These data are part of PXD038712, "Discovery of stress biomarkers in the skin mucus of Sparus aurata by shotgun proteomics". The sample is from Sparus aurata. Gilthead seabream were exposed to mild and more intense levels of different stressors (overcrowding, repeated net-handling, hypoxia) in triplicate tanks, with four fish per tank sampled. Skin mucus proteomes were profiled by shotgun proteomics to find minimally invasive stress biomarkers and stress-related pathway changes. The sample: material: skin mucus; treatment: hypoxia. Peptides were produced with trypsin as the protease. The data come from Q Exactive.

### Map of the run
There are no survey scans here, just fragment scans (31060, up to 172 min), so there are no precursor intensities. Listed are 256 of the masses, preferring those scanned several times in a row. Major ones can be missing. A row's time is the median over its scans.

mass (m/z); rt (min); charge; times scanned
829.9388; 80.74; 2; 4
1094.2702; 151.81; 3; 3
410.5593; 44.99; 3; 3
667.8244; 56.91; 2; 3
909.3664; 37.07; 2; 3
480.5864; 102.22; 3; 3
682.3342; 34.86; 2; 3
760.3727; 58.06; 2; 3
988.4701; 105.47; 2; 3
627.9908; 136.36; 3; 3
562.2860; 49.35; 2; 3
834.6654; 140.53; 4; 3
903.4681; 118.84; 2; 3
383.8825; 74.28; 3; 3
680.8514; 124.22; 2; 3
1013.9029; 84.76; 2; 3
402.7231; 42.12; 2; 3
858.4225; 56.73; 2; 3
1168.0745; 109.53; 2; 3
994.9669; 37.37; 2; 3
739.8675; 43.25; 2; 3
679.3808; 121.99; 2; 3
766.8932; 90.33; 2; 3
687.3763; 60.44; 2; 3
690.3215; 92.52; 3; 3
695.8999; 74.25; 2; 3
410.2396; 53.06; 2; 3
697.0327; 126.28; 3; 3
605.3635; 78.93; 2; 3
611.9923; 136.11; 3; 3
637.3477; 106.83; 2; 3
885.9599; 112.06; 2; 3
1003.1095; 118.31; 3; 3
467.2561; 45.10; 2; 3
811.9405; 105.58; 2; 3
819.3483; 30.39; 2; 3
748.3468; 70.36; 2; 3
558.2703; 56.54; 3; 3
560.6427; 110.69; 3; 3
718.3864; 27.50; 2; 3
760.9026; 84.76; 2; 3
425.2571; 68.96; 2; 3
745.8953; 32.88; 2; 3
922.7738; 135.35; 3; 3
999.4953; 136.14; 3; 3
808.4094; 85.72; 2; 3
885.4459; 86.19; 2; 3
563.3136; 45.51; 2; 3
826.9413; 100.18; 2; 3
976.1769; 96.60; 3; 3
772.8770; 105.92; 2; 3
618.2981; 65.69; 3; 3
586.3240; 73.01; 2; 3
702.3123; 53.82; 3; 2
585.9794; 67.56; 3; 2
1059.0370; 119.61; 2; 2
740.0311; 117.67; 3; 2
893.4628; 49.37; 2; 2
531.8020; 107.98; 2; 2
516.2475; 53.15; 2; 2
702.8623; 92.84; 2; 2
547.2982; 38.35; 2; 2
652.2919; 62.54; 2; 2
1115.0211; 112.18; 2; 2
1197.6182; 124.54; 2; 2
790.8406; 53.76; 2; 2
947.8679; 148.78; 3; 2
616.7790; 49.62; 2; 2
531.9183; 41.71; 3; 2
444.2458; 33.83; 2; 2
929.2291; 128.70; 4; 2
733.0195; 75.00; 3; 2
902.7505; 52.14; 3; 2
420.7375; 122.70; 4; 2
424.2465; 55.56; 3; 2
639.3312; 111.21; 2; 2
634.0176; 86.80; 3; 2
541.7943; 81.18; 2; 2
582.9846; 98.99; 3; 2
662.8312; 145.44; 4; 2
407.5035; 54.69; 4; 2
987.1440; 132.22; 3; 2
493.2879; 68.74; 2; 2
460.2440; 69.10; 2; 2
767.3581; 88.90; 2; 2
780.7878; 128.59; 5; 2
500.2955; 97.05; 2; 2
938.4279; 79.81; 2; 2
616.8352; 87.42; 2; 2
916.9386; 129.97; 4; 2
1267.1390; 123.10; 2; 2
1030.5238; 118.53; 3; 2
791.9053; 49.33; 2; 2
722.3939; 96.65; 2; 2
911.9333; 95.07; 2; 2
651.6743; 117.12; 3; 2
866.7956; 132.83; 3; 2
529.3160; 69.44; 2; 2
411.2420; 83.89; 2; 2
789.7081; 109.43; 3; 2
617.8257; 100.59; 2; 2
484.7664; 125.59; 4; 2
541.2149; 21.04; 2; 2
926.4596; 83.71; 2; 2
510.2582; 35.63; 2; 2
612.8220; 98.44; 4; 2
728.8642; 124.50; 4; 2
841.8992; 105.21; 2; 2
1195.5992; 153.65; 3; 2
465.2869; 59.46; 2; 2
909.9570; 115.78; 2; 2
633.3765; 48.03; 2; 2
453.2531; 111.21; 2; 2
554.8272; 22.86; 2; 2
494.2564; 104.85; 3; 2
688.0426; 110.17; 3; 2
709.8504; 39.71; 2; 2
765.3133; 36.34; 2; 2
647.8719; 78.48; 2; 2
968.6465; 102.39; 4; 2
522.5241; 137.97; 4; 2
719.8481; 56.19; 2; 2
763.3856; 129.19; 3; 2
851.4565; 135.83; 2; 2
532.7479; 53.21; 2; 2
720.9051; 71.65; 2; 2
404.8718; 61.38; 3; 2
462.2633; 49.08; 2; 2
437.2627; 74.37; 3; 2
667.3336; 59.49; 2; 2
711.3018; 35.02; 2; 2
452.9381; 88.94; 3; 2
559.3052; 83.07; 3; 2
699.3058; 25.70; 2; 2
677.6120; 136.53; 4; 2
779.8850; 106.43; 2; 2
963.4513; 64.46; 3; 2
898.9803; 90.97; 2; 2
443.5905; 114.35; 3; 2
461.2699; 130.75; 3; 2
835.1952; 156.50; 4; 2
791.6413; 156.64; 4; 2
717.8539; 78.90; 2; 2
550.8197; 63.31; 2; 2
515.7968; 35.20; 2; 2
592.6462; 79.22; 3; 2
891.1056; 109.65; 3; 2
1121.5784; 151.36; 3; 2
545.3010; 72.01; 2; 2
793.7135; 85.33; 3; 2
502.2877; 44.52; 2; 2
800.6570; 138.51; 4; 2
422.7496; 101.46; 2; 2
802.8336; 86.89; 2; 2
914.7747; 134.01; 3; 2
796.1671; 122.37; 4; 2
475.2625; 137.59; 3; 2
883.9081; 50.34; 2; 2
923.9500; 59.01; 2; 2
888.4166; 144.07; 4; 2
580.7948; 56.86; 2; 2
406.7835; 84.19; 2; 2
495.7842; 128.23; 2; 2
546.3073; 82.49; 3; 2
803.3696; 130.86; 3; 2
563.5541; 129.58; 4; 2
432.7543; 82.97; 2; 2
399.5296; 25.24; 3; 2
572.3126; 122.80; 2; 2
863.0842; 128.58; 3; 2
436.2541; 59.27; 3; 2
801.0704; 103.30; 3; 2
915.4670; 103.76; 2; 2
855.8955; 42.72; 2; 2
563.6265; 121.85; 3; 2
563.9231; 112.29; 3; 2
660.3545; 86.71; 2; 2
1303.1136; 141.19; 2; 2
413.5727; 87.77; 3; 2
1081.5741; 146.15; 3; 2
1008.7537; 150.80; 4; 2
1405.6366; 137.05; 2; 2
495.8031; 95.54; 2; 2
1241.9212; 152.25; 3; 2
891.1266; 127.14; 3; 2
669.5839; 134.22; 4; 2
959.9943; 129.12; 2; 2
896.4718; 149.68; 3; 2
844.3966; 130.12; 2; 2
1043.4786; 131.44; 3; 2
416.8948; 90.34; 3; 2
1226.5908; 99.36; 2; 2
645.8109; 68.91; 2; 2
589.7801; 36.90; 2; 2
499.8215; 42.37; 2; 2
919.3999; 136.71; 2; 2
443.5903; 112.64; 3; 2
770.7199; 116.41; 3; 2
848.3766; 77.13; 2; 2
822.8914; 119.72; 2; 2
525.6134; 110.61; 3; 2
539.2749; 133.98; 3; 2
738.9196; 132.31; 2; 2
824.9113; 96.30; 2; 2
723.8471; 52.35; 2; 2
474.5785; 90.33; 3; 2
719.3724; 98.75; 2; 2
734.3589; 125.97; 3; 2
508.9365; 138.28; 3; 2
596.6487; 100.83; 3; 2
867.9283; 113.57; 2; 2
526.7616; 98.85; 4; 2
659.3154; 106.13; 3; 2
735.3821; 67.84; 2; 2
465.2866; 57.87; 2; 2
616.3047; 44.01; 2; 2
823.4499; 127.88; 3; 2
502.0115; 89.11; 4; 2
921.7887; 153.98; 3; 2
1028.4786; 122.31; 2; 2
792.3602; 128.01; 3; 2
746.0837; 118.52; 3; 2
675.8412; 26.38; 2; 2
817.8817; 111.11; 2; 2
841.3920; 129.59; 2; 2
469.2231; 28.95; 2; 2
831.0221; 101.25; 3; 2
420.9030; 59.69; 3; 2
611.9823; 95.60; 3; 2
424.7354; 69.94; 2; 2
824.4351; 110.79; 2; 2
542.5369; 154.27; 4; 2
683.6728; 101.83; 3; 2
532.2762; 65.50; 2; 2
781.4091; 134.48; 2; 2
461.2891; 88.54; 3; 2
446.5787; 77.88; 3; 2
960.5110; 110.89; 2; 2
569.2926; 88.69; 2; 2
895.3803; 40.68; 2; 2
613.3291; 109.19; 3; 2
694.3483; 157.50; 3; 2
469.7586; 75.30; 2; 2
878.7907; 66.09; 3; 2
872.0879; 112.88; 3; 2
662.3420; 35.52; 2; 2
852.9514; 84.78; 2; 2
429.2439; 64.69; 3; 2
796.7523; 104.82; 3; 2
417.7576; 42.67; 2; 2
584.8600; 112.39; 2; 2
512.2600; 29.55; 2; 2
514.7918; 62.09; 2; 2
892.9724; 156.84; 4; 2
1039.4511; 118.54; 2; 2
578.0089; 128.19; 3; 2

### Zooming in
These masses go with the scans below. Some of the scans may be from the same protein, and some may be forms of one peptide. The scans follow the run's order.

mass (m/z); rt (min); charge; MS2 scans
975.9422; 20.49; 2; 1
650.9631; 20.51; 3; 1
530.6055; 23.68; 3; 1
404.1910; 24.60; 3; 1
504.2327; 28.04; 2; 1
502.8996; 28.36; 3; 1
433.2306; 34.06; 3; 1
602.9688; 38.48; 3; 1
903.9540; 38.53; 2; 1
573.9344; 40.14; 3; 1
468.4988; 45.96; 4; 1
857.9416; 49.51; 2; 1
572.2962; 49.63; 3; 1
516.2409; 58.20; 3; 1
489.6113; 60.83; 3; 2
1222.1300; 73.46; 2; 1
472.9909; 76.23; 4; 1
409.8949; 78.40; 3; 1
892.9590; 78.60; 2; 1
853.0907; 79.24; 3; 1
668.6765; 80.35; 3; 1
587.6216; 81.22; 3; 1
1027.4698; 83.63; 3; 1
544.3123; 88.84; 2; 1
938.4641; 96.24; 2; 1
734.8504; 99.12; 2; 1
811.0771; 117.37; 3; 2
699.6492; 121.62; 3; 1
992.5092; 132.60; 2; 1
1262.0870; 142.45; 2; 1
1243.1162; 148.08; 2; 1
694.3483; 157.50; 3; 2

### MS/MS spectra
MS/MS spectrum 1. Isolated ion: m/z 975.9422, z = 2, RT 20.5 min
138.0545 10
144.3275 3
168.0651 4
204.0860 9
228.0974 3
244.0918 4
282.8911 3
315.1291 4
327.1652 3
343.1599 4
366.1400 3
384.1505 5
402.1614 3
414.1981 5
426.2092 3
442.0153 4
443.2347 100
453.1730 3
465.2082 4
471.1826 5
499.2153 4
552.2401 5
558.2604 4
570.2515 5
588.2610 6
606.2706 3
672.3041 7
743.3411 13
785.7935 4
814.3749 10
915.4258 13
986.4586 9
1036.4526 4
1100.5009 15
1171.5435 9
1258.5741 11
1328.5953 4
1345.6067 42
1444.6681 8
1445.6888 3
Peak annotations: {"b_3-H2O": 228.0974, "b_4-H2O": 315.1291, "internal NDPG": 384.1505, "b_5-H2O": 402.1614, "y_4-NH3": 426.2092, "y_4": 443.2347, "y_5": 558.2604, "b_7-H2O": 588.2610, "b_7": 606.2706, "y_6": 672.3041, "y_7": 743.3411, "y_8": 814.3749, "y_9": 915.4258, "y_10": 986.4586, "b_12": 1036.4526, "y_11": 1100.5009, "y_12": 1171.5435, "y_13": 1258.5741, "y_14": 1345.6067, "y_15": 1444.6681}
Peptide matches:
1) ASSSSSVSSANATAANDPGNR: 99%
From: Tripartite motif containing 36 (TRIM36, A0A671UKY0)

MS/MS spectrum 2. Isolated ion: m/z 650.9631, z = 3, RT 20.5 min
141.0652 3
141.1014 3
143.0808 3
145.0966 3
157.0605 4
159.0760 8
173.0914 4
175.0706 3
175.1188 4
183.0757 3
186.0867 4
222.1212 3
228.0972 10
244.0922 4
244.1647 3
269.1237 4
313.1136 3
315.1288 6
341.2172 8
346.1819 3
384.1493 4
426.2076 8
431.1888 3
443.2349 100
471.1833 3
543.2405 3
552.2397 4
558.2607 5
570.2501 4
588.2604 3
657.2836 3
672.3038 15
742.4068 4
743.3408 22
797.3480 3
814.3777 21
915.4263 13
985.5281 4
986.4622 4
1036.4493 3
The same neutral mass as scan 1, at another charge and at about the same time. Recurring here: scan 1's b_12, y_4, y_5, y_6, y_7, y_8, y_9 and y_10.
Peak annotations: {"b_2-H2O": 141.0652, "internal AA": 143.0808, "internal AT-CO": 145.0966, "internal SS-H2O": 157.0605, "b_2": 159.0760, "internal AT": 173.0914, "internal SS": 175.0706, "y_1": 175.1188, "internal AN": 186.0867, "y_4++": 222.1212, "b_3-H2O": 228.0972, "internal PGN": 269.1237, "b_4-H2O": 315.1288, "y_3": 346.1819, "internal NDPG": 384.1493, "y_4-NH3": 426.2076, "y_4": 443.2349, "y_5": 558.2607, "b_7-H2O": 588.2604, "y_6": 672.3038, "y_7": 743.3408, "y_8-NH3": 797.3480, "y_8": 814.3777, "y_9": 915.4263, "y_10": 986.4622, "b_12": 1036.4493}
Peptide matches:
1) ASSSSSVSSANATAANDPGNR: 99%
From: Tripartite motif containing 36 (TRIM36, A0A671UKY0)

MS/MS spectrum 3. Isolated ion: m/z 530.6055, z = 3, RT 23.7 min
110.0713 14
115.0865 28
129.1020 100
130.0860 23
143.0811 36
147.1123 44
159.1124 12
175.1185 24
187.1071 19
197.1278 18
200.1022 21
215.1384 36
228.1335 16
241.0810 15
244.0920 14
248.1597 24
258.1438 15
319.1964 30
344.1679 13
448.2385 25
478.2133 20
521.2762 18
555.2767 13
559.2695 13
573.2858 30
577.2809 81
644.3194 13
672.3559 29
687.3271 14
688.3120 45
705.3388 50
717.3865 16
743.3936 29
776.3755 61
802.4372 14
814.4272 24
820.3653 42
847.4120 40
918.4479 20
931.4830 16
Peak annotations: {"internal AA-CO": 115.0865, "y_1-H2O": 129.1020, "y_1-NH3": 130.0860, "internal AA": 143.0811, "y_1": 147.1123, "internal SV-CO": 159.1124, "internal SV": 187.1071, "internal AQ": 200.1022, "y_2": 248.1597, "internal KE": 258.1438, "y_3": 319.1964, "y_6-H2O++": 344.1679, "y_4": 448.2385, "b_5-H2O": 555.2767, "y_5-H2O": 559.2695, "b_5": 573.2858, "y_5": 577.2809, "b_6": 672.3559, "y_6-H2O": 687.3271, "y_6-NH3": 688.3120, "y_6": 705.3388, "b_7": 743.3936, "y_7": 776.3755, "b_8": 814.4272, "y_8": 847.4120, "y_9": 918.4479}
Peptide matches:
1) VKEESVAAAQEEATK: 99%
From: Niban apoptosis regulator 2b (NIBAN2, A0A671VZA9)

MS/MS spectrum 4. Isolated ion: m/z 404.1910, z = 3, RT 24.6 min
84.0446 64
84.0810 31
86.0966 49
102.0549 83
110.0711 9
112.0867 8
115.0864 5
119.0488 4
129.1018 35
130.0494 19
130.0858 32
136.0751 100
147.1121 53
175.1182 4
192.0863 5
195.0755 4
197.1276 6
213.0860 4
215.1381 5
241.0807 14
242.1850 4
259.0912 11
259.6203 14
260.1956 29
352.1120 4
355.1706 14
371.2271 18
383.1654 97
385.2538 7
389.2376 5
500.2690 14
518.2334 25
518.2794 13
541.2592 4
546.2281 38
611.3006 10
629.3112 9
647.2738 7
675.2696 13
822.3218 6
Peak annotations: {"Imm-E-H2O": 84.0446, "Imm-K-NH3": 84.0810, "Imm-L/I": 86.0966, "a_1": 102.0549, "Imm-R-NH3": 112.0867, "y_1-H2O": 129.1018, "y_1-NH3": 130.0858, "Imm-Y": 136.0751, "y_1": 147.1121, "b_3-H2O++": 192.0863, "internal EE-H2O": 241.0807, "y_2-H2O": 242.1850, "internal EE": 259.0912, "y_2": 260.1956, "y_3-H2O": 371.2271, "b_3-H2O": 383.1654, "y_3": 389.2376, "y_4-H2O": 500.2690, "y_4": 518.2794, "y_8++": 541.2592, "b_4-H2O": 546.2281, "y_5-H2O": 629.3112, "b_5-H2O": 675.2696, "b_6": 822.3218}
Peptide matches:
1) EDRYEEEIK: 99%
From: Tropomyosin alpha-3 chain-like (LOC115581997, A0A671UX99)

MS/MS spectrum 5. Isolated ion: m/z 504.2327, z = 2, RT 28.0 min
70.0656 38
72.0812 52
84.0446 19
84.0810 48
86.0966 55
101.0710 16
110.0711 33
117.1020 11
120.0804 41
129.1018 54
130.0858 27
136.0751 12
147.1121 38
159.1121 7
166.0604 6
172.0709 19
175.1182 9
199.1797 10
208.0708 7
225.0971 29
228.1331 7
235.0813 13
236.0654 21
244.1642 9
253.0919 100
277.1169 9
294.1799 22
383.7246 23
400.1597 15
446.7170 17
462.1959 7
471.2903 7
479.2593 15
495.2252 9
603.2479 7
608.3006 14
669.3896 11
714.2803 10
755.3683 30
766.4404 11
Peak annotations: {"Imm-E-H2O": 84.0446, "Imm-K-NH3": 84.0810, "Imm-Q": 101.0710, "Imm-H": 110.0711, "Imm-F": 120.0804, "y_1-H2O": 129.1018, "y_1-NH3": 130.0858, "y_1": 147.1121, "a_2": 225.0971, "b_2-H2O": 235.0813, "b_2": 253.0919, "internal FE": 277.1169, "y_2": 294.1799, "b_3": 400.1597, "y_7++": 446.7170, "internal FEGQ": 462.1959, "y_4": 479.2593, "precursor-H2O++": 495.2252, "y_5": 608.3006, "b_6": 714.2803, "y_6": 755.3683}
Peptide matches:
1) DHFEGQFK: 99%
From: E1 ubiquitin-activating enzyme (uba7, A0A671XK77)

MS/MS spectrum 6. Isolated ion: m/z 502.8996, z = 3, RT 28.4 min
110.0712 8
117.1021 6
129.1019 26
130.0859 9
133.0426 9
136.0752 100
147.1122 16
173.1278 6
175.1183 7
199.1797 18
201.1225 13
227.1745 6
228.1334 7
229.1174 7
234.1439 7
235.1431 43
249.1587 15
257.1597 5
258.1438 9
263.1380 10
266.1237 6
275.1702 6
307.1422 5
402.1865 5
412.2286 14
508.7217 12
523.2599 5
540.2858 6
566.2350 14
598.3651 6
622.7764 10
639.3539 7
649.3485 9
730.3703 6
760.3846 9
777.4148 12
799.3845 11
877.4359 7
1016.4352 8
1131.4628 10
Peak annotations: {"Imm-H": 110.0712, "y_1-H2O": 129.1019, "y_1-NH3": 130.0859, "Imm-C(cam)": 133.0426, "Imm-Y": 136.0752, "y_1": 147.1122, "internal LD-CO": 201.1225, "internal VQ": 228.1334, "internal LD": 229.1174, "a_2": 235.1431, "y_2-H2O": 257.1597, "y_2-NH3": 258.1438, "b_2": 263.1380, "internal QH": 266.1237, "y_2": 275.1702, "y_3": 412.2286, "y_8++": 508.7217, "y_4-NH3": 523.2599, "y_4": 540.2858, "y_9++": 566.2350, "y_10++": 622.7764, "y_5": 639.3539, "y_6": 799.3845, "y_8": 1016.4352, "y_9": 1131.4628}
Peptide matches:
1) VYLDGC[Carbamidomethyl]C[Carbamidomethyl]VQHQK: 99%
From: E1 ubiquitin-activating enzyme (uba7, A0A671XK77)

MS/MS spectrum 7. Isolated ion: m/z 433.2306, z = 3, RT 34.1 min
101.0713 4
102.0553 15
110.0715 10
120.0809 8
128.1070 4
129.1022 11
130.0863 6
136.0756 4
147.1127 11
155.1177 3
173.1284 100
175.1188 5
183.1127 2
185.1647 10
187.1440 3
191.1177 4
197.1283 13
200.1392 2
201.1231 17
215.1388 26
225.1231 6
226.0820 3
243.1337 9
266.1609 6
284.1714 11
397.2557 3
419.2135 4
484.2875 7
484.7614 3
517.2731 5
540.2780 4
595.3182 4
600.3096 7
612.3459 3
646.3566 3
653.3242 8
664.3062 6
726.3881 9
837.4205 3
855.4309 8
Peak annotations: {"Imm-Q": 101.0713, "Imm-E": 102.0553, "Imm-H": 110.0715, "y_1-H2O": 129.1022, "y_1-NH3": 130.0863, "y_1": 147.1127, "a_2": 173.1284, "b_2-H2O": 183.1127, "b_2": 201.1231, "internal LE-CO": 215.1388, "internal LE-H2O": 225.1231, "internal LE": 243.1337, "y_2-H2O": 266.1609, "y_2": 284.1714, "y_3": 397.2557, "y_7-H2O++": 419.2135, "y_4": 484.2875, "y_8++": 484.7614, "y_9-H2O++": 540.2780, "y_5-NH3": 595.3182, "y_5": 612.3459, "y_6": 726.3881, "y_7-H2O": 837.4205, "y_7": 855.4309}
Peptide matches:
1) SLELENQSLHK: 99%
From: Eukaryotic translation elongation factor 1 delta b (guanine nucleotide exchange protein) (EEF1D, A0A671VS41)

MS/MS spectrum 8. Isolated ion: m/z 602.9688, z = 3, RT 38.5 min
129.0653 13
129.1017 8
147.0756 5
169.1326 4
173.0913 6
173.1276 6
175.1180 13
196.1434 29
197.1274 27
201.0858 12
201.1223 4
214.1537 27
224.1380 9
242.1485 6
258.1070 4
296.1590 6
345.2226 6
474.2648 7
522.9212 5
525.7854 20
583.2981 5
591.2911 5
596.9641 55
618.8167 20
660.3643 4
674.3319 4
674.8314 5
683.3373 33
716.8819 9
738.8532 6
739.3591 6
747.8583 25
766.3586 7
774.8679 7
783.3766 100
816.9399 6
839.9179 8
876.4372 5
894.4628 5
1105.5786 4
Peak annotations: {"internal AE-CO": 173.0913, "y_1": 175.1180, "internal AE": 201.0858, "a_2": 214.1537, "b_2-H2O": 224.1380, "b_2": 242.1485, "b_3-NH3": 296.1590, "y_3": 345.2226, "y_4": 474.2648, "y_8++": 525.7854, "y_9++": 583.2981, "precursor-H2O+++": 596.9641, "y_10++": 618.8167, "y_11-H2O++": 674.3319, "y_11-H2O++ 13C": 674.8314, "y_11++": 683.3373, "y_12-H2O++": 738.8532, "y_12-H2O++ 13C": 739.3591, "y_12++": 747.8583, "y_13-NH3++": 774.8679, "y_13++": 783.3766, "y_14++": 839.9179, "y_7": 894.4628}
Peptide matches:
1) QIAEEADRKYEEVAR: 99%
From: Tropomyosin alpha-3 chain-like (LOC115581997, A0A671UX99)

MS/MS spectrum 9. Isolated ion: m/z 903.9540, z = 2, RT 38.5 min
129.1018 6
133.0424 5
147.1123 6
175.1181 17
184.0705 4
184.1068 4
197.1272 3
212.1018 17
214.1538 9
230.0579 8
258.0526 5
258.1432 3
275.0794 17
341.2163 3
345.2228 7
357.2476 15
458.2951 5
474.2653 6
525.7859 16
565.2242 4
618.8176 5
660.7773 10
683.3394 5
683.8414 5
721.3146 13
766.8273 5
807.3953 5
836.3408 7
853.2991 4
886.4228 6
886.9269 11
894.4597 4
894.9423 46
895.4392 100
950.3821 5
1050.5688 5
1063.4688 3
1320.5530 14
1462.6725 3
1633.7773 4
The same neutral mass as scan 8, at another charge and at about the same time. Recurring here: scan 8's y_1, y_3, y_4, y_7, y_8++, y_10++ and y_11++.
Peak annotations: {"y_1": 175.1181, "a_2": 214.1538, "y_3": 345.2228, "y_4": 474.2653, "y_8++": 525.7859, "y_10++": 618.8176, "y_11++": 683.3394, "y_11++ 13C": 683.8414, "y_7": 894.4597, "precursor-H2O++": 894.9423, "precursor-NH3++": 895.4392, "y_8": 1050.5688, "b_12": 1462.6725}
Peptide matches:
1) QIAEEADRKYEEVAR: 99%
From: Tropomyosin alpha-3 chain-like (LOC115581997, A0A671UX99)

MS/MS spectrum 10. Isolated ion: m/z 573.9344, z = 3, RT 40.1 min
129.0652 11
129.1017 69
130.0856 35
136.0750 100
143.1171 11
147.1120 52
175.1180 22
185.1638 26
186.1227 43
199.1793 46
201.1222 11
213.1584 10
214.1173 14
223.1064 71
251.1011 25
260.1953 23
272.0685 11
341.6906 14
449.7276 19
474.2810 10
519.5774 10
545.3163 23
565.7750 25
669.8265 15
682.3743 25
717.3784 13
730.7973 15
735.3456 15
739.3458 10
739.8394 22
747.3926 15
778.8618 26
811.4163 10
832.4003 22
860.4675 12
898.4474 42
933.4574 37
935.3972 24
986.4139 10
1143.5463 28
Peak annotations: {"y_1-H2O": 129.1017, "y_1-NH3": 130.0856, "Imm-Y": 136.0750, "y_1": 147.1120, "a_2": 223.1064, "b_2": 251.1011, "y_2": 260.1953, "y_12+++": 519.5774, "y_10++": 669.8265, "b_11++": 730.7973, "y_11++": 735.3456, "y_12++": 778.8618}
Peptide matches:
1) YSMKEDRYEEEIK: 90%
From: Tropomyosin alpha-3 chain-like (LOC115581997, A0A671UX99)
Probably mixed in: SYSEHAWIR, charge 2, m/z 574.78; its peaks: y_1 175.1180, y_3 474.2810, y_4 545.3163, y_5 682.3743, y_6 811.4163, y_7 898.4474

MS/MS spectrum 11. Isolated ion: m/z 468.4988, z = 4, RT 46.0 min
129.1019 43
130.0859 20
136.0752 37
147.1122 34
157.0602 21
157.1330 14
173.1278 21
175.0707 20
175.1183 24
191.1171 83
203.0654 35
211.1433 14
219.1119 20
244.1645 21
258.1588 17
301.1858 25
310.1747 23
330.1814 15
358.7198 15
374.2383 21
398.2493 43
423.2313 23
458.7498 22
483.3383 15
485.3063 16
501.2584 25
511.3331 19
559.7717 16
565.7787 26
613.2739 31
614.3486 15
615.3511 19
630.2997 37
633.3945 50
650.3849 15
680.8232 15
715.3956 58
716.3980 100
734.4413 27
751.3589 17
Peak annotations: {"y_1": 175.1183, "b_3-NH3++": 191.1171, "y_5++": 330.1814, "b_3": 398.2493, "a_4": 483.3383, "y_8++": 501.2584, "b_4": 511.3331, "y_9++": 565.7787, "y_10++": 630.2997, "y_11++": 680.8232}
Peptide matches:
1) RLQLTEENLDRAQER: 99%
From: Tropomyosin alpha-3 chain-like (LOC115581997, A0A671UX99)
Probably mixed in: AFTEALGPK, charge 2, m/z 467.26; its peaks: y_1 147.1122, b_2 219.1119, y_2 244.1645, y_3 301.1858, y_5 485.3063, y_6 614.3486, y_7 715.3956

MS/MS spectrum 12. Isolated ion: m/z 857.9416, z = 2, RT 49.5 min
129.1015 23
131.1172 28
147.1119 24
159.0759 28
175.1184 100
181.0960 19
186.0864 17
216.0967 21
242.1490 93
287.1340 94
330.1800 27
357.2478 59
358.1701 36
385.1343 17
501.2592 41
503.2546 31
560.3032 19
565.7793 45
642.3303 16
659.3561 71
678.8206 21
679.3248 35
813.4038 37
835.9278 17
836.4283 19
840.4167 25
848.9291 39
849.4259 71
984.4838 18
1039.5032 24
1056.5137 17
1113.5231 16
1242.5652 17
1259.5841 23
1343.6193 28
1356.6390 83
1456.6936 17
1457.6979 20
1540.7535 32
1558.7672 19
Against scan 11, the neutral mass is about 156.10 Da lighter. The peaks in common include that scan's y_1, y_8++ and y_9++. Shifted by that mass: scan 11's b_3 to 242.1490 (b_2 here).
Peak annotations: {"y_1": 175.1184, "b_2": 242.1490, "y_2-NH3": 287.1340, "y_8++": 501.2592, "y_4": 503.2546, "y_9++": 565.7793, "b_11++": 642.3303, "y_5": 659.3561, "precursor-H2O++": 848.9291, "precursor-NH3++": 849.4259, "y_8-NH3": 984.4838, "b_9": 1056.5137, "y_9-NH3": 1113.5231, "y_10-NH3": 1242.5652, "y_10": 1259.5841, "y_11-NH3": 1343.6193, "y_12-NH3": 1456.6936, "y_12-NH3 13C": 1457.6979, "b_13": 1540.7535}
Peptide matches:
1) LQLTEENLDRAQER: 99%
From: Tropomyosin alpha-3 chain-like (LOC115581997, A0A671UX99)

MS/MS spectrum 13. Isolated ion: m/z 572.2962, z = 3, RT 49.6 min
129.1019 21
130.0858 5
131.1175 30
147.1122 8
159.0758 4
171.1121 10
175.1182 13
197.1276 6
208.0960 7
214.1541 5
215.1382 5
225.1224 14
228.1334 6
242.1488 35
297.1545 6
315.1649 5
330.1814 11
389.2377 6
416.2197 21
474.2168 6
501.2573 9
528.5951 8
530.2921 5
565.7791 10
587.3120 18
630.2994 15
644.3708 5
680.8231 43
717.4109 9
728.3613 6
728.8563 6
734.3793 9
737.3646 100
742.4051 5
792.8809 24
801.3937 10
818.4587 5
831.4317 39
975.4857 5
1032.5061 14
The same neutral mass as scan 12, in a different charge state and at about the same time. Shared peaks include scan 12's b_2, y_1, y_8++ and y_9++.
Peak annotations: {"y_1": 175.1182, "internal LT-H2O": 197.1276, "a_2": 214.1541, "internal LT": 215.1382, "b_2-NH3": 225.1224, "internal NL": 228.1334, "b_2": 242.1488, "y_5++": 330.1814, "y_8++": 501.2573, "y_9++": 565.7791, "y_10++": 630.2994, "y_11++": 680.8231, "y_12-H2O++": 728.3613, "y_12-NH3++": 728.8563, "y_12++": 737.3646, "y_13-NH3++": 792.8809, "y_13++": 801.3937}
Peptide matches:
1) LQLTEENLDRAQER: 99%
From: Tropomyosin alpha-3 chain-like (LOC115581997, A0A671UX99)

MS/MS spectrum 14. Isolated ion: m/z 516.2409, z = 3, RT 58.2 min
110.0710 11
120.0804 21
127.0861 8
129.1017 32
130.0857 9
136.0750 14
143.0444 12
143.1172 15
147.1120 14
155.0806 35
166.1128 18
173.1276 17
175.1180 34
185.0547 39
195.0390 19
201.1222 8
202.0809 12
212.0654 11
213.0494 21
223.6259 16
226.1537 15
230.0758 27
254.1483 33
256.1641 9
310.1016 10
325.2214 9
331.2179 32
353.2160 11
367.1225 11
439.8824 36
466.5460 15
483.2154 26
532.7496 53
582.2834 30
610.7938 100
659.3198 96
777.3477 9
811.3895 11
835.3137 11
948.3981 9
Peak annotations: {"internal PG-CO": 127.0861, "internal PG": 155.0806, "y_2++": 166.1128, "y_1": 175.1180, "a_2": 202.0809, "b_2-H2O": 212.0654, "b_2-NH3": 213.0494, "y_3++": 223.6259, "b_2": 230.0758, "internal PGV": 254.1483, "internal GVV": 256.1641, "b_3-NH3": 310.1016, "y_2": 331.2179, "internal PGVV": 353.2160, "b_4-NH3": 367.1225, "y_11+++": 439.8824, "b_5": 483.2154, "y_8++": 532.7496, "b_6": 582.2834, "y_10++": 610.7938, "y_11++": 659.3198, "y_6-NH3": 835.3137, "y_7-NH3": 948.3981}
Peptide matches:
1) DNPGVVLC[Carbamidomethyl]MDDRR: 99%
From: E1 ubiquitin-activating enzyme (uba7, A0A671XK77)

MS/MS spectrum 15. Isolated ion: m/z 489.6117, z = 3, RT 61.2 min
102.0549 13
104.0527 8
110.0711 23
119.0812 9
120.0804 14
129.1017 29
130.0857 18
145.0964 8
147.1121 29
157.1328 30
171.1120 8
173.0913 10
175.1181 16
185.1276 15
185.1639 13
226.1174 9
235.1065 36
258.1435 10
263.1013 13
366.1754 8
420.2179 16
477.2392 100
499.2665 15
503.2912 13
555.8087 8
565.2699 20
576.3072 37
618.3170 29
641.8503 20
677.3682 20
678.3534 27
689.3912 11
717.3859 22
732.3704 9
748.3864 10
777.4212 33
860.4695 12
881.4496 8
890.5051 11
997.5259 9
Peak annotations: {"Imm-E": 102.0549, "Imm-H": 110.0711, "y_1-H2O": 129.1017, "y_1-NH3": 130.0857, "y_1": 147.1121, "a_2": 157.1328, "b_2": 185.1276, "y_2-H2O": 258.1435, "y_8++": 499.2665, "y_9++": 555.8087, "y_11++": 641.8503, "y_12++": 677.3682, "y_6": 732.3704, "y_7": 860.4695, "y_8": 997.5259}
Peptide matches:
1) LATALHKLDEVEK: 99%
From: Tropomyosin alpha-3 chain-like (LOC115581997, A0A671UX99)

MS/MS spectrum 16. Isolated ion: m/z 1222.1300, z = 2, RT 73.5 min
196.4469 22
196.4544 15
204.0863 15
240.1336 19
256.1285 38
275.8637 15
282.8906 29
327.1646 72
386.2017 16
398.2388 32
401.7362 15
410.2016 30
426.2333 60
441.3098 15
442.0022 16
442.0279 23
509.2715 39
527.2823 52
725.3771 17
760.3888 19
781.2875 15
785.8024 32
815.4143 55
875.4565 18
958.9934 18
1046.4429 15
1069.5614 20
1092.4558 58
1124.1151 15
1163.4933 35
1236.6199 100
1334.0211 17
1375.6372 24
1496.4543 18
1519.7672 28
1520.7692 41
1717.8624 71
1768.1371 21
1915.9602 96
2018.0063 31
Peak annotations: {"internal PAA": 240.1336, "b_3": 256.1285, "b_4": 327.1646, "y_3-NH3": 386.2017, "a_5": 398.2388, "b_5": 426.2333, "b_6-H2O": 509.2715, "b_6": 527.2823, "b_8": 725.3771, "y_14++": 760.3888, "y_8": 875.4565, "y_11": 1236.6199, "y_14": 1519.7672, "y_14 13C": 1520.7692, "y_16": 1717.8624, "y_18": 1915.9602}
Peptide matches:
1) SPAAVTPTPTPSVPYTNGTTVQQK picked at isotope +1: 90%
From: Eukaryotic translation elongation factor 1 delta b (guanine nucleotide exchange protein) (EEF1D, A0A671VS41)

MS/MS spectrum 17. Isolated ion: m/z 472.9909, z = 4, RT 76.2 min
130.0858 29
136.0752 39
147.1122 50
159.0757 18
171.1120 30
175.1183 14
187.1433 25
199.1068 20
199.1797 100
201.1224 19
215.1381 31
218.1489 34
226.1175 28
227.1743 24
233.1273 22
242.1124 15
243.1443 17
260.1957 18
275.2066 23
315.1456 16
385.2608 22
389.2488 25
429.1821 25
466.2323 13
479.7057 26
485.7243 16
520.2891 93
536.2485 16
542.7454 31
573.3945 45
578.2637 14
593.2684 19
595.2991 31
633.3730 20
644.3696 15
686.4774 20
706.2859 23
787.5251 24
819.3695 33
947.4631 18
Peak annotations: {"y_1-NH3": 130.0858, "Imm-Y": 136.0752, "y_1": 147.1122, "a_2": 171.1120, "b_2": 199.1068, "y_2": 275.2066, "y_3": 389.2488, "b_8++": 479.7057, "y_4": 520.2891, "b_9++": 536.2485, "b_10++": 593.2684, "y_5": 633.3730}
Peptide matches:
1) TPYVC[Carbamidomethyl]HAELNAIMNKK: 99%
From: Deoxycytidylate deaminase (A0A671VX37)

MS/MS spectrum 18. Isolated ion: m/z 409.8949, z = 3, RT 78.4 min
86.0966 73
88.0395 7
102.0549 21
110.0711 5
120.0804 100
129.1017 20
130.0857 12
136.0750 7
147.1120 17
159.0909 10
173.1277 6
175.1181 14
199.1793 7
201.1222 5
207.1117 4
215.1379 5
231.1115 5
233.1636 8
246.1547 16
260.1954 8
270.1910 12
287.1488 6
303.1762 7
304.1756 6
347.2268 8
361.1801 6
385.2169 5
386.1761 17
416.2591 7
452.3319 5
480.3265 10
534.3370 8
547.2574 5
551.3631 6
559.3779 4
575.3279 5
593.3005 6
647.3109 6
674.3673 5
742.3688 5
Peak annotations: none made
Peptide matches: none found

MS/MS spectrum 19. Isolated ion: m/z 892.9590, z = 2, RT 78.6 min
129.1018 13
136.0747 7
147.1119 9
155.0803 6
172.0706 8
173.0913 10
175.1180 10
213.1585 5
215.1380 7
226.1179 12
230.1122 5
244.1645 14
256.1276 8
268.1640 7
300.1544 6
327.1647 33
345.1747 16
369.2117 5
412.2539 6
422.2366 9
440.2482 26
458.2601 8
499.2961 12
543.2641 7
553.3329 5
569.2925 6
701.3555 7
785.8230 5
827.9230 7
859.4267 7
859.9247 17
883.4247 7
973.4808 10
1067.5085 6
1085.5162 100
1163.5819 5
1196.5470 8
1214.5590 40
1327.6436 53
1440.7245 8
Peak annotations: {"b_2-H2O": 155.0803, "b_2": 173.0913, "y_1": 175.1180, "internal TI": 215.1380, "b_3-H2O": 226.1179, "internal PTG": 256.1276, "b_4-H2O": 327.1647, "b_4": 345.1747, "b_5-H2O": 440.2482, "b_5": 458.2601, "y_4": 499.2961, "y_10++": 543.2641, "b_6-H2O": 553.3329, "y_6": 701.3555, "y_10-H2O": 1067.5085, "y_10": 1085.5162, "y_11-H2O": 1196.5470, "y_11": 1214.5590, "y_12": 1327.6436, "y_13": 1440.7245}
Peptide matches:
1) ATATIIEPTGESDNPLR: 99%
From: Integrator complex subunit 4 (INTS4, A0A671UFQ4)

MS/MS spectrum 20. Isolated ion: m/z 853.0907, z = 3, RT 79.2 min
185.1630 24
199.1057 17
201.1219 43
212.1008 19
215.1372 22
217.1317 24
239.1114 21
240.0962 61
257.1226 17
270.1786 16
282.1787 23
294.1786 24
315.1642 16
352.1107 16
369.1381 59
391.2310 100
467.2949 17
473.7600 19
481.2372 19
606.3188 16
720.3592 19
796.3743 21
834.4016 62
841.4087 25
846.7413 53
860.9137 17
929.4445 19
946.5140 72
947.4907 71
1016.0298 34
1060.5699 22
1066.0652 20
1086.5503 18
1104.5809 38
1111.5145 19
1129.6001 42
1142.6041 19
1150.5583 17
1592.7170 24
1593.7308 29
Peak annotations: none made
Peptide matches: no peptide assigned

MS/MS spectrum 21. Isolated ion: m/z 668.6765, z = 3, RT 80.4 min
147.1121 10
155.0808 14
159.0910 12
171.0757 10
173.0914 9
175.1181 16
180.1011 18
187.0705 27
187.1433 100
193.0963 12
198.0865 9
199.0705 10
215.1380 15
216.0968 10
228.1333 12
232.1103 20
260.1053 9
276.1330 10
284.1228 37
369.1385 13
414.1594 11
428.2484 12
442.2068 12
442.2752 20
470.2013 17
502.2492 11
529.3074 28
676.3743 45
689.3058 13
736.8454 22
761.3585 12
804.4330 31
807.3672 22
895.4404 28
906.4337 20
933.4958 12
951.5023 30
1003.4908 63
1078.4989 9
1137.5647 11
Peak annotations: {"y_1": 147.1121, "a_2": 187.1433, "b_2": 215.1380, "y_16++": 895.4404, "y_8": 933.4958}
Peptide matches:
1) TIDDLEEALASAKEENKK: 60%
From: Tropomyosin alpha-3 chain-like (LOC115581997, A0A671UX99), if the peptide is right

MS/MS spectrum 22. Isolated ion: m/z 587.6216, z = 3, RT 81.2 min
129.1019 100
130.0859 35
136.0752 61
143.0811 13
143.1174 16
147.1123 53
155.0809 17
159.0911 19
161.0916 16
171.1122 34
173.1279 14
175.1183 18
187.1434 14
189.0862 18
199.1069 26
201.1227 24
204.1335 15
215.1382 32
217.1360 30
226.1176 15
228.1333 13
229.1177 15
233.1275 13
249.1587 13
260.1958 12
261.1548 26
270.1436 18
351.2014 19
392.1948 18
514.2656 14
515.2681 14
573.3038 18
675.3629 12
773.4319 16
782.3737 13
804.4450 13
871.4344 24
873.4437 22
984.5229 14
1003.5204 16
Relative to scan 17, the neutral mass is about 128.09 Da lighter. The peaks in common include scan 17's b_2 and y_1. Moved by the same mass: scan 17's y_3 to 261.1548 (y_2 here), y_4 to 392.1948 (y_3 here).
Peak annotations: {"y_1-H2O": 129.1019, "y_1-NH3": 130.0859, "Imm-Y": 136.0752, "y_1": 147.1123, "a_2": 171.1122, "b_2": 199.1069, "y_2": 261.1548, "y_3": 392.1948, "y_9": 1003.5204}
Peptide matches:
1) TPYVC[Carbamidomethyl]HAELNAIMNK: 90%
From: Deoxycytidylate deaminase (A0A671VX37)

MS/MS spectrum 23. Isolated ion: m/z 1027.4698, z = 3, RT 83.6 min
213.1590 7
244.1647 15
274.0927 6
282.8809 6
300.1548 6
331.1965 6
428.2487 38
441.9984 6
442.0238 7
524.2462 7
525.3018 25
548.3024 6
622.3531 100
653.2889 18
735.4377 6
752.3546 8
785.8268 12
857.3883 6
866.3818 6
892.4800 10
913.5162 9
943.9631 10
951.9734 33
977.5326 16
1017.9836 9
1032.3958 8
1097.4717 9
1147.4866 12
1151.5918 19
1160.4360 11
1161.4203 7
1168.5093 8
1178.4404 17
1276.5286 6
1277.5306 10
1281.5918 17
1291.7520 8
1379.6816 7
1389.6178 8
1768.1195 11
Peak annotations: {"y_3": 331.1965, "y_4": 428.2487, "internal PPSNQ": 524.2462, "y_5": 525.3018, "y_6": 622.3531, "internal PPSNQE": 653.2889, "y_7": 735.4377, "y_18++": 951.9734, "y_11": 1151.5918, "b_11-H2O": 1160.4360, "b_11-NH3": 1161.4203, "b_11": 1178.4404}
Peptide matches:
1) GEGSQMMAEEQPPSNQEVSEEALPPPPSK: 90%
From: Niban apoptosis regulator 2b (NIBAN2, A0A671VZA9)

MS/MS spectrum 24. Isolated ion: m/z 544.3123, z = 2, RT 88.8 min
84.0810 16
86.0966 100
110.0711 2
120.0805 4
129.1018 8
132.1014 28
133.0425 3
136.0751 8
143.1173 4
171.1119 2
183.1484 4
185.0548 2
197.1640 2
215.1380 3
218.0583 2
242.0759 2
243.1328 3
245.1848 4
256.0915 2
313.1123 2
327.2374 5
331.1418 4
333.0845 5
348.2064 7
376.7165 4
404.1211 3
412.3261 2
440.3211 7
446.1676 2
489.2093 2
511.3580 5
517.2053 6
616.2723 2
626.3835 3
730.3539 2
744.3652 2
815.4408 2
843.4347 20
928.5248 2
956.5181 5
Peak annotations: none made
Peptide matches: not identified

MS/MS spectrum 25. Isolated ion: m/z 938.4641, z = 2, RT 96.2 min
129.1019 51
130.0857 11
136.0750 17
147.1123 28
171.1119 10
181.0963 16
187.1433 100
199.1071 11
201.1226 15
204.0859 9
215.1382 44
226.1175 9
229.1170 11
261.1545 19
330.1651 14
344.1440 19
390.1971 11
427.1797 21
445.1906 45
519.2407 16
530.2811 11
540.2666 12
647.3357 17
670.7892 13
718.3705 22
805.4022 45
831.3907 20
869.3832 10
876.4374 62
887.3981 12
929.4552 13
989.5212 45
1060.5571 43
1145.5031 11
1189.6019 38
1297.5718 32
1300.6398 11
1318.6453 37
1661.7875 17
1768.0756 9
Peak annotations: {"y_1-H2O": 129.1019, "y_1-NH3": 130.0857, "y_1": 147.1123, "a_2": 187.1433, "internal ID-CO": 201.1226, "b_2": 215.1382, "internal ID": 229.1170, "y_2": 261.1545, "b_3": 330.1651, "internal IDD": 344.1440, "y_3": 390.1971, "b_4-H2O": 427.1797, "b_4": 445.1906, "y_4": 519.2407, "b_5-H2O": 540.2666, "y_5": 647.3357, "y_6": 718.3705, "y_7": 805.4022, "y_15++": 831.3907, "b_8-H2O": 869.3832, "y_8": 876.4374, "b_8": 887.3981, "precursor-H2O++": 929.4552, "y_9": 989.5212, "y_10": 1060.5571, "y_11": 1189.6019, "y_12-H2O": 1300.6398, "y_12": 1318.6453, "y_15": 1661.7875}
Peptide matches:
1) TIDDLEEALASAKEENK: 99%
From: Tropomyosin alpha-3 chain-like (LOC115581997, A0A671UX99)

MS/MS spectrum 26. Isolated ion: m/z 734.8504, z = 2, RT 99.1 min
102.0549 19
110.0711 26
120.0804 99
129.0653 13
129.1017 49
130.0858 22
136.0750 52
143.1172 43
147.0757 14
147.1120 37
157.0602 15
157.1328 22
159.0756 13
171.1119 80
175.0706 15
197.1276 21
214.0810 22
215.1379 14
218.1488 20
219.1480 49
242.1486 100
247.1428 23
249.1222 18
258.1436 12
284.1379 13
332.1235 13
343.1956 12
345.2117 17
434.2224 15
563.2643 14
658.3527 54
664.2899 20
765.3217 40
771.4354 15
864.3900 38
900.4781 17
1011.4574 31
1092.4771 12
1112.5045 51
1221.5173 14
Peak annotations: {"Imm-E": 102.0549, "y_1-H2O": 129.1017, "y_1-NH3": 130.0858, "Imm-Y": 136.0750, "a_2": 147.0757, "y_1": 147.1120, "b_2-H2O": 157.0602, "b_2": 175.0706, "b_3-H2O": 214.0810, "y_2-H2O": 258.1436, "y_5": 658.3527, "y_6": 771.4354, "y_7": 900.4781}
Peptide matches:
1) SSGSSYELPWVEK: 90%
From: Replication factor C subunit 2 (RFC2, A0A671YX02)
Probably mixed in: GLAITFVSDETDAK, charge 2, m/z 733.87; its peaks: b_2 171.1119, y_2 218.1488, b_3 242.1486, y_4 434.2224, y_5 563.2643, y_7 765.3217, y_8 864.3900, y_9 1011.4574, y_10 1112.5045

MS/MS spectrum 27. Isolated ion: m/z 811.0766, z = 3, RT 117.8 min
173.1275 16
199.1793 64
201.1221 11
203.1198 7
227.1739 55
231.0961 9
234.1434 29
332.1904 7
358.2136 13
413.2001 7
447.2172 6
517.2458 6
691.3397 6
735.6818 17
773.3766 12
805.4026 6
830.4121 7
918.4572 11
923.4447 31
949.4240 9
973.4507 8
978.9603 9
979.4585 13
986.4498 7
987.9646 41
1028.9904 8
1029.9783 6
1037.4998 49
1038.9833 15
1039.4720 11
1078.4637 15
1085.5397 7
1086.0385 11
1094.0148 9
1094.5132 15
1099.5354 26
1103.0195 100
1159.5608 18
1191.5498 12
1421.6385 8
Peak annotations: {"a_2": 199.1793, "b_2": 227.1739, "y_2": 234.1434, "b_3": 358.2136, "y_9++": 517.2458, "y_19+++": 735.6818, "y_20+++": 773.3766, "precursor-NH3+++": 805.4026, "y_14++": 830.4121, "y_8": 918.4572, "y_16++": 923.4447, "y_17-H2O++": 978.9603, "y_17-NH3++": 979.4585, "y_17++": 987.9646, "y_18-NH3++": 1028.9904, "y_18++": 1037.4998, "y_19-H2O++": 1094.0148, "y_19-NH3++": 1094.5132, "b_19++": 1099.5354, "y_19++": 1103.0195, "y_20++": 1159.5608}
Peptide matches:
1) LLMVEGELERVEDRAEQAESK: 90%
From: Tropomyosin alpha-3 chain-like (LOC115581997, A0A671UX99)

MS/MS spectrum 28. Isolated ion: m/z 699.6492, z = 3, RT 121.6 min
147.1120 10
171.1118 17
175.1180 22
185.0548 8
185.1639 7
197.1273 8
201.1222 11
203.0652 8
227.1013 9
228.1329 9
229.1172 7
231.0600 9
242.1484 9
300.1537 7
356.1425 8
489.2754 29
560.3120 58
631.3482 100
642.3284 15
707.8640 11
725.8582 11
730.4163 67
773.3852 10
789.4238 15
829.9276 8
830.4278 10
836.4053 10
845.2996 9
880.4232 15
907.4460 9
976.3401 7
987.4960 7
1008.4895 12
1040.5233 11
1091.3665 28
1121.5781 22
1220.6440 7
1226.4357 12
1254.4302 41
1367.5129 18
Peak annotations: {"internal VA": 171.1118, "y_1": 175.1180, "a_2": 203.0652, "internal NL": 228.1329, "b_2": 231.0600, "internal VAA": 242.1484, "y_4": 489.2754, "y_5": 560.3120, "y_6": 631.3482, "y_7": 730.4163, "b_7": 845.2996, "b_8": 976.3401, "b_9": 1091.3665, "y_10": 1121.5781, "a_10": 1226.4357, "b_10": 1254.4302, "b_11": 1367.5129}
Peptide matches:
1) DDDTNFHMDYIVAASNLR: 99%
From: E1 ubiquitin-activating enzyme (uba7, A0A671XK77)

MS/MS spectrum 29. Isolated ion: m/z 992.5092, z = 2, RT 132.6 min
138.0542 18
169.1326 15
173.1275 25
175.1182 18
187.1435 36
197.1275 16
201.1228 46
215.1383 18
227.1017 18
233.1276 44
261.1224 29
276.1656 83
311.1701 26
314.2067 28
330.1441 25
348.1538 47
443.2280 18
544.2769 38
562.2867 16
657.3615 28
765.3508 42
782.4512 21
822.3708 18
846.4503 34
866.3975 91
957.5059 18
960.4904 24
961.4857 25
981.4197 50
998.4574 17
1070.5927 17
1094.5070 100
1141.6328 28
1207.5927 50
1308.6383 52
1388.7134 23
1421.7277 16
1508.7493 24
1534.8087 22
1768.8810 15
Peak annotations: none made
Peptide matches: not identified

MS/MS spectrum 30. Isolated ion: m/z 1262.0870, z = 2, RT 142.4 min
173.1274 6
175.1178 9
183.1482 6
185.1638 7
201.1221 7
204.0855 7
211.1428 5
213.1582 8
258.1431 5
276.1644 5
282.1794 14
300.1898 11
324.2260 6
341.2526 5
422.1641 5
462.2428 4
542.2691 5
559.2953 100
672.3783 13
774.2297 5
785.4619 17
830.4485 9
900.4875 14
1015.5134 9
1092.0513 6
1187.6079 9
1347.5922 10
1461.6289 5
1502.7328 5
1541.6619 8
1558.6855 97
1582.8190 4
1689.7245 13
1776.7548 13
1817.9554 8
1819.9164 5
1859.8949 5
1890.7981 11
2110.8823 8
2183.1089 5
Peak annotations: {"internal SI-CO": 173.1274, "y_1": 175.1178, "internal LP-CO": 183.1482, "a_2": 185.1638, "internal SI": 201.1221, "internal LP": 211.1428, "b_2": 213.1582, "internal SIG": 258.1431, "y_2": 276.1644, "b_3-H2O": 282.1794, "b_3": 300.1898, "internal LLP": 324.2260, "internal GYNS": 422.1641, "y_3": 462.2428, "y_4-NH3": 542.2691, "y_4": 559.2953, "y_5": 672.3783, "y_6": 785.4619, "y_7": 900.4875, "y_8": 1015.5134, "y_11": 1347.5922, "y_12": 1461.6289, "y_13-NH3": 1541.6619, "y_13": 1558.6855, "y_14": 1689.7245, "y_15": 1776.7548, "y_16": 1890.7981, "y_18": 2110.8823}
Peptide matches:
1) IVSIGYNSMPNGC[Carbamidomethyl]DDDLLPWTR: 99%
From: Deoxycytidylate deaminase (A0A671VX37)

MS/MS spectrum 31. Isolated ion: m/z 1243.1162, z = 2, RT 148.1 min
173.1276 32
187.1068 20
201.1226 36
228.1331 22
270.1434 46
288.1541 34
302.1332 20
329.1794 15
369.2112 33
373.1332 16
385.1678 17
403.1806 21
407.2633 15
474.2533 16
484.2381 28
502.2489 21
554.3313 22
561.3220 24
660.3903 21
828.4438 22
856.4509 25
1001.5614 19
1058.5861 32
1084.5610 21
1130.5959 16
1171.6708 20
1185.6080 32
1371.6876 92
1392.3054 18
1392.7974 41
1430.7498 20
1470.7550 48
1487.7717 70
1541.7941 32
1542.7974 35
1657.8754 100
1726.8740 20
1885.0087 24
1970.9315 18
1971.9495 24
Peak annotations: {"b_2": 187.1068, "b_3-H2O": 270.1434, "b_3": 288.1541, "internal TVQ": 329.1794, "b_4-H2O": 369.2112, "internal QDE": 373.1332, "internal DLSS": 403.1806, "y_3": 407.2633, "y_4": 554.3313, "y_7": 856.4509, "y_9": 1084.5610, "y_10": 1185.6080, "y_11": 1371.6876, "y_12": 1470.7550, "y_13": 1541.7941, "y_13 13C": 1542.7974, "y_15": 1726.8740, "y_17": 1970.9315, "y_17 13C": 1971.9495}
Peptide matches:
1) SVTVQDEGQAVWTDLSSQFFLK: 99%
From: E1 ubiquitin-activating enzyme (uba7, A0A671XK77)

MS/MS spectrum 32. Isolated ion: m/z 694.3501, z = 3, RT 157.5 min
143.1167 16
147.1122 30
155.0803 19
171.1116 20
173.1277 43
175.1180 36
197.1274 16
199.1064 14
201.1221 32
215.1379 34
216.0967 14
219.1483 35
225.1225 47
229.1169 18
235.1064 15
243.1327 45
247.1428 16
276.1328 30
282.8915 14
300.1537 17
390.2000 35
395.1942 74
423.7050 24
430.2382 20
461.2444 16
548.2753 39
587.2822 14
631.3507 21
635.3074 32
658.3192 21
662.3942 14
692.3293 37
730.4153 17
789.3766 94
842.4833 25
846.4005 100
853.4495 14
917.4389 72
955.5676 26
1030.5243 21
Peak annotations: {"internal GP": 155.0803, "y_1": 175.1180, "internal LD-CO": 201.1221, "a_2": 215.1379, "internal QS": 216.0967, "b_2-H2O": 225.1225, "internal LD": 229.1169, "b_2": 243.1327, "internal FQ": 276.1328, "internal ALD": 300.1537, "b_3": 390.2000, "y_9++": 395.1942, "y_10++": 423.7050, "y_5": 461.2444, "y_6": 548.2753, "b_5-H2O": 587.2822, "y_7": 635.3074, "b_6-H2O": 658.3192, "y_8": 692.3293, "y_9": 789.3766, "y_10": 846.4005, "y_11": 917.4389, "y_12": 1030.5243}
Peptide matches:
1) [Acetyl]-SLFQSALDFLAGPGSSGAASR: 99%
From: Cyclin-G-associated kinase (GAK, A0A671WF67)

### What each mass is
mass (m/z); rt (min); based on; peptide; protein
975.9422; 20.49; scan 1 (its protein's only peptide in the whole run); ASSSSSVSSANATAANDPGNR; TRIM36 (rests on one peptide)
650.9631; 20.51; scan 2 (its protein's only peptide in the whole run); ASSSSSVSSANATAANDPGNR; TRIM36 (rests on one peptide)
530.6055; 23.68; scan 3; VKEESVAAAQEEATK; NIBAN2
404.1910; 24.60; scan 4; EDRYEEEIK; Tropomyosin alpha-3 chain-like (A0A671UX99)
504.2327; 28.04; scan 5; DHFEGQFK; uba7
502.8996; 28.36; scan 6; VYLDGC[Carbamidomethyl]C[Carbamidomethyl]VQHQK; uba7
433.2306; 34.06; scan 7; SLELENQSLHK; EEF1D
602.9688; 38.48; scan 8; QIAEEADRKYEEVAR; Tropomyosin alpha-3 chain-like (A0A671UX99)
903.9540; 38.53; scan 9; QIAEEADRKYEEVAR; Tropomyosin alpha-3 chain-like (A0A671UX99)
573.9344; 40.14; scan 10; YSMKEDRYEEEIK; Tropomyosin alpha-3 chain-like (A0A671UX99)
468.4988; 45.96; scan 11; RLQLTEENLDRAQER; Tropomyosin alpha-3 chain-like (A0A671UX99)
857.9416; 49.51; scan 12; LQLTEENLDRAQER; Tropomyosin alpha-3 chain-like (A0A671UX99)
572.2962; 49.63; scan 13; LQLTEENLDRAQER; Tropomyosin alpha-3 chain-like (A0A671UX99)
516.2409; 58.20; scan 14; DNPGVVLC[Carbamidomethyl]MDDRR; uba7
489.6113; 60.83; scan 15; LATALHKLDEVEK; Tropomyosin alpha-3 chain-like (A0A671UX99)
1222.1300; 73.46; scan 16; SPAAVTPTPTPSVPYTNGTTVQQK picked at isotope +1; EEF1D
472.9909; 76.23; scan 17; TPYVC[Carbamidomethyl]HAELNAIMNKK; Deoxycytidylate deaminase (A0A671VX37)
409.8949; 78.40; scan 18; unlabelled; -
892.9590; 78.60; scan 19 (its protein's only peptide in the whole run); ATATIIEPTGESDNPLR; INTS4 (rests on one peptide)
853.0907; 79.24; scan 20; unlabelled; -
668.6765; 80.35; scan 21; TIDDLEEALASAKEENKK (uncertain); Tropomyosin alpha-3 chain-like (A0A671UX99), if the peptide is right
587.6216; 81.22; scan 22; TPYVC[Carbamidomethyl]HAELNAIMNK; Deoxycytidylate deaminase (A0A671VX37)
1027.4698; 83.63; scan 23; GEGSQMMAEEQPPSNQEVSEEALPPPPSK; NIBAN2
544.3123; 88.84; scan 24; unlabelled; -
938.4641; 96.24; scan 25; TIDDLEEALASAKEENK; Tropomyosin alpha-3 chain-like (A0A671UX99)
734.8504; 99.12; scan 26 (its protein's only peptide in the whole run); SSGSSYELPWVEK; RFC2 (rests on one peptide)
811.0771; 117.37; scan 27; LLMVEGELERVEDRAEQAESK; Tropomyosin alpha-3 chain-like (A0A671UX99)
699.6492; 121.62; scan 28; DDDTNFHMDYIVAASNLR; uba7
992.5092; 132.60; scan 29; unlabelled; -
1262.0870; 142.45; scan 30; IVSIGYNSMPNGC[Carbamidomethyl]DDDLLPWTR; Deoxycytidylate deaminase (A0A671VX37)
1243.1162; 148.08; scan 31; SVTVQDEGQAVWTDLSSQFFLK; uba7
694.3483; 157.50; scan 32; [Acetyl]-SLFQSALDFLAGPGSSGAASR; GAK

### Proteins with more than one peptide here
- Scans 3 and 23: 2 peptides of Niban apoptosis regulator 2b (NIBAN2, A0A671VZA9). These scans cover residues 725-753 and 988-1002 of its 1011 residues.
- Scans 4, 8, 9, 10, 11, 12, 13, 15, 25 and 27: 8 peptides of Tropomyosin alpha-3 chain-like (LOC115581997, A0A671UX99). These scans cover residues 56-83, 118-132, 134-154, 179-191 and 217-233 of its 249 residues. Scan 21 may belong here too.
- Scans 5, 6, 14, 28 and 31: 5 peptides of E1 ubiquitin-activating enzyme (uba7, A0A671XK77). These scans cover residues 52-73, 181-193, 533-544, 601-608 and 813-830 of its 1012 residues.
- Scans 7 and 16: 2 peptides of Eukaryotic translation elongation factor 1 delta b (guanine nucleotide exchange protein) (EEF1D, A0A671VS41). These scans cover residues 523-533 and 555-578 of its 718 residues.
- Scans 17, 22 and 30: 3 peptides of Deoxycytidylate deaminase (A0A671VX37). These scans cover residues 49-70 and 82-97 of its 187 residues.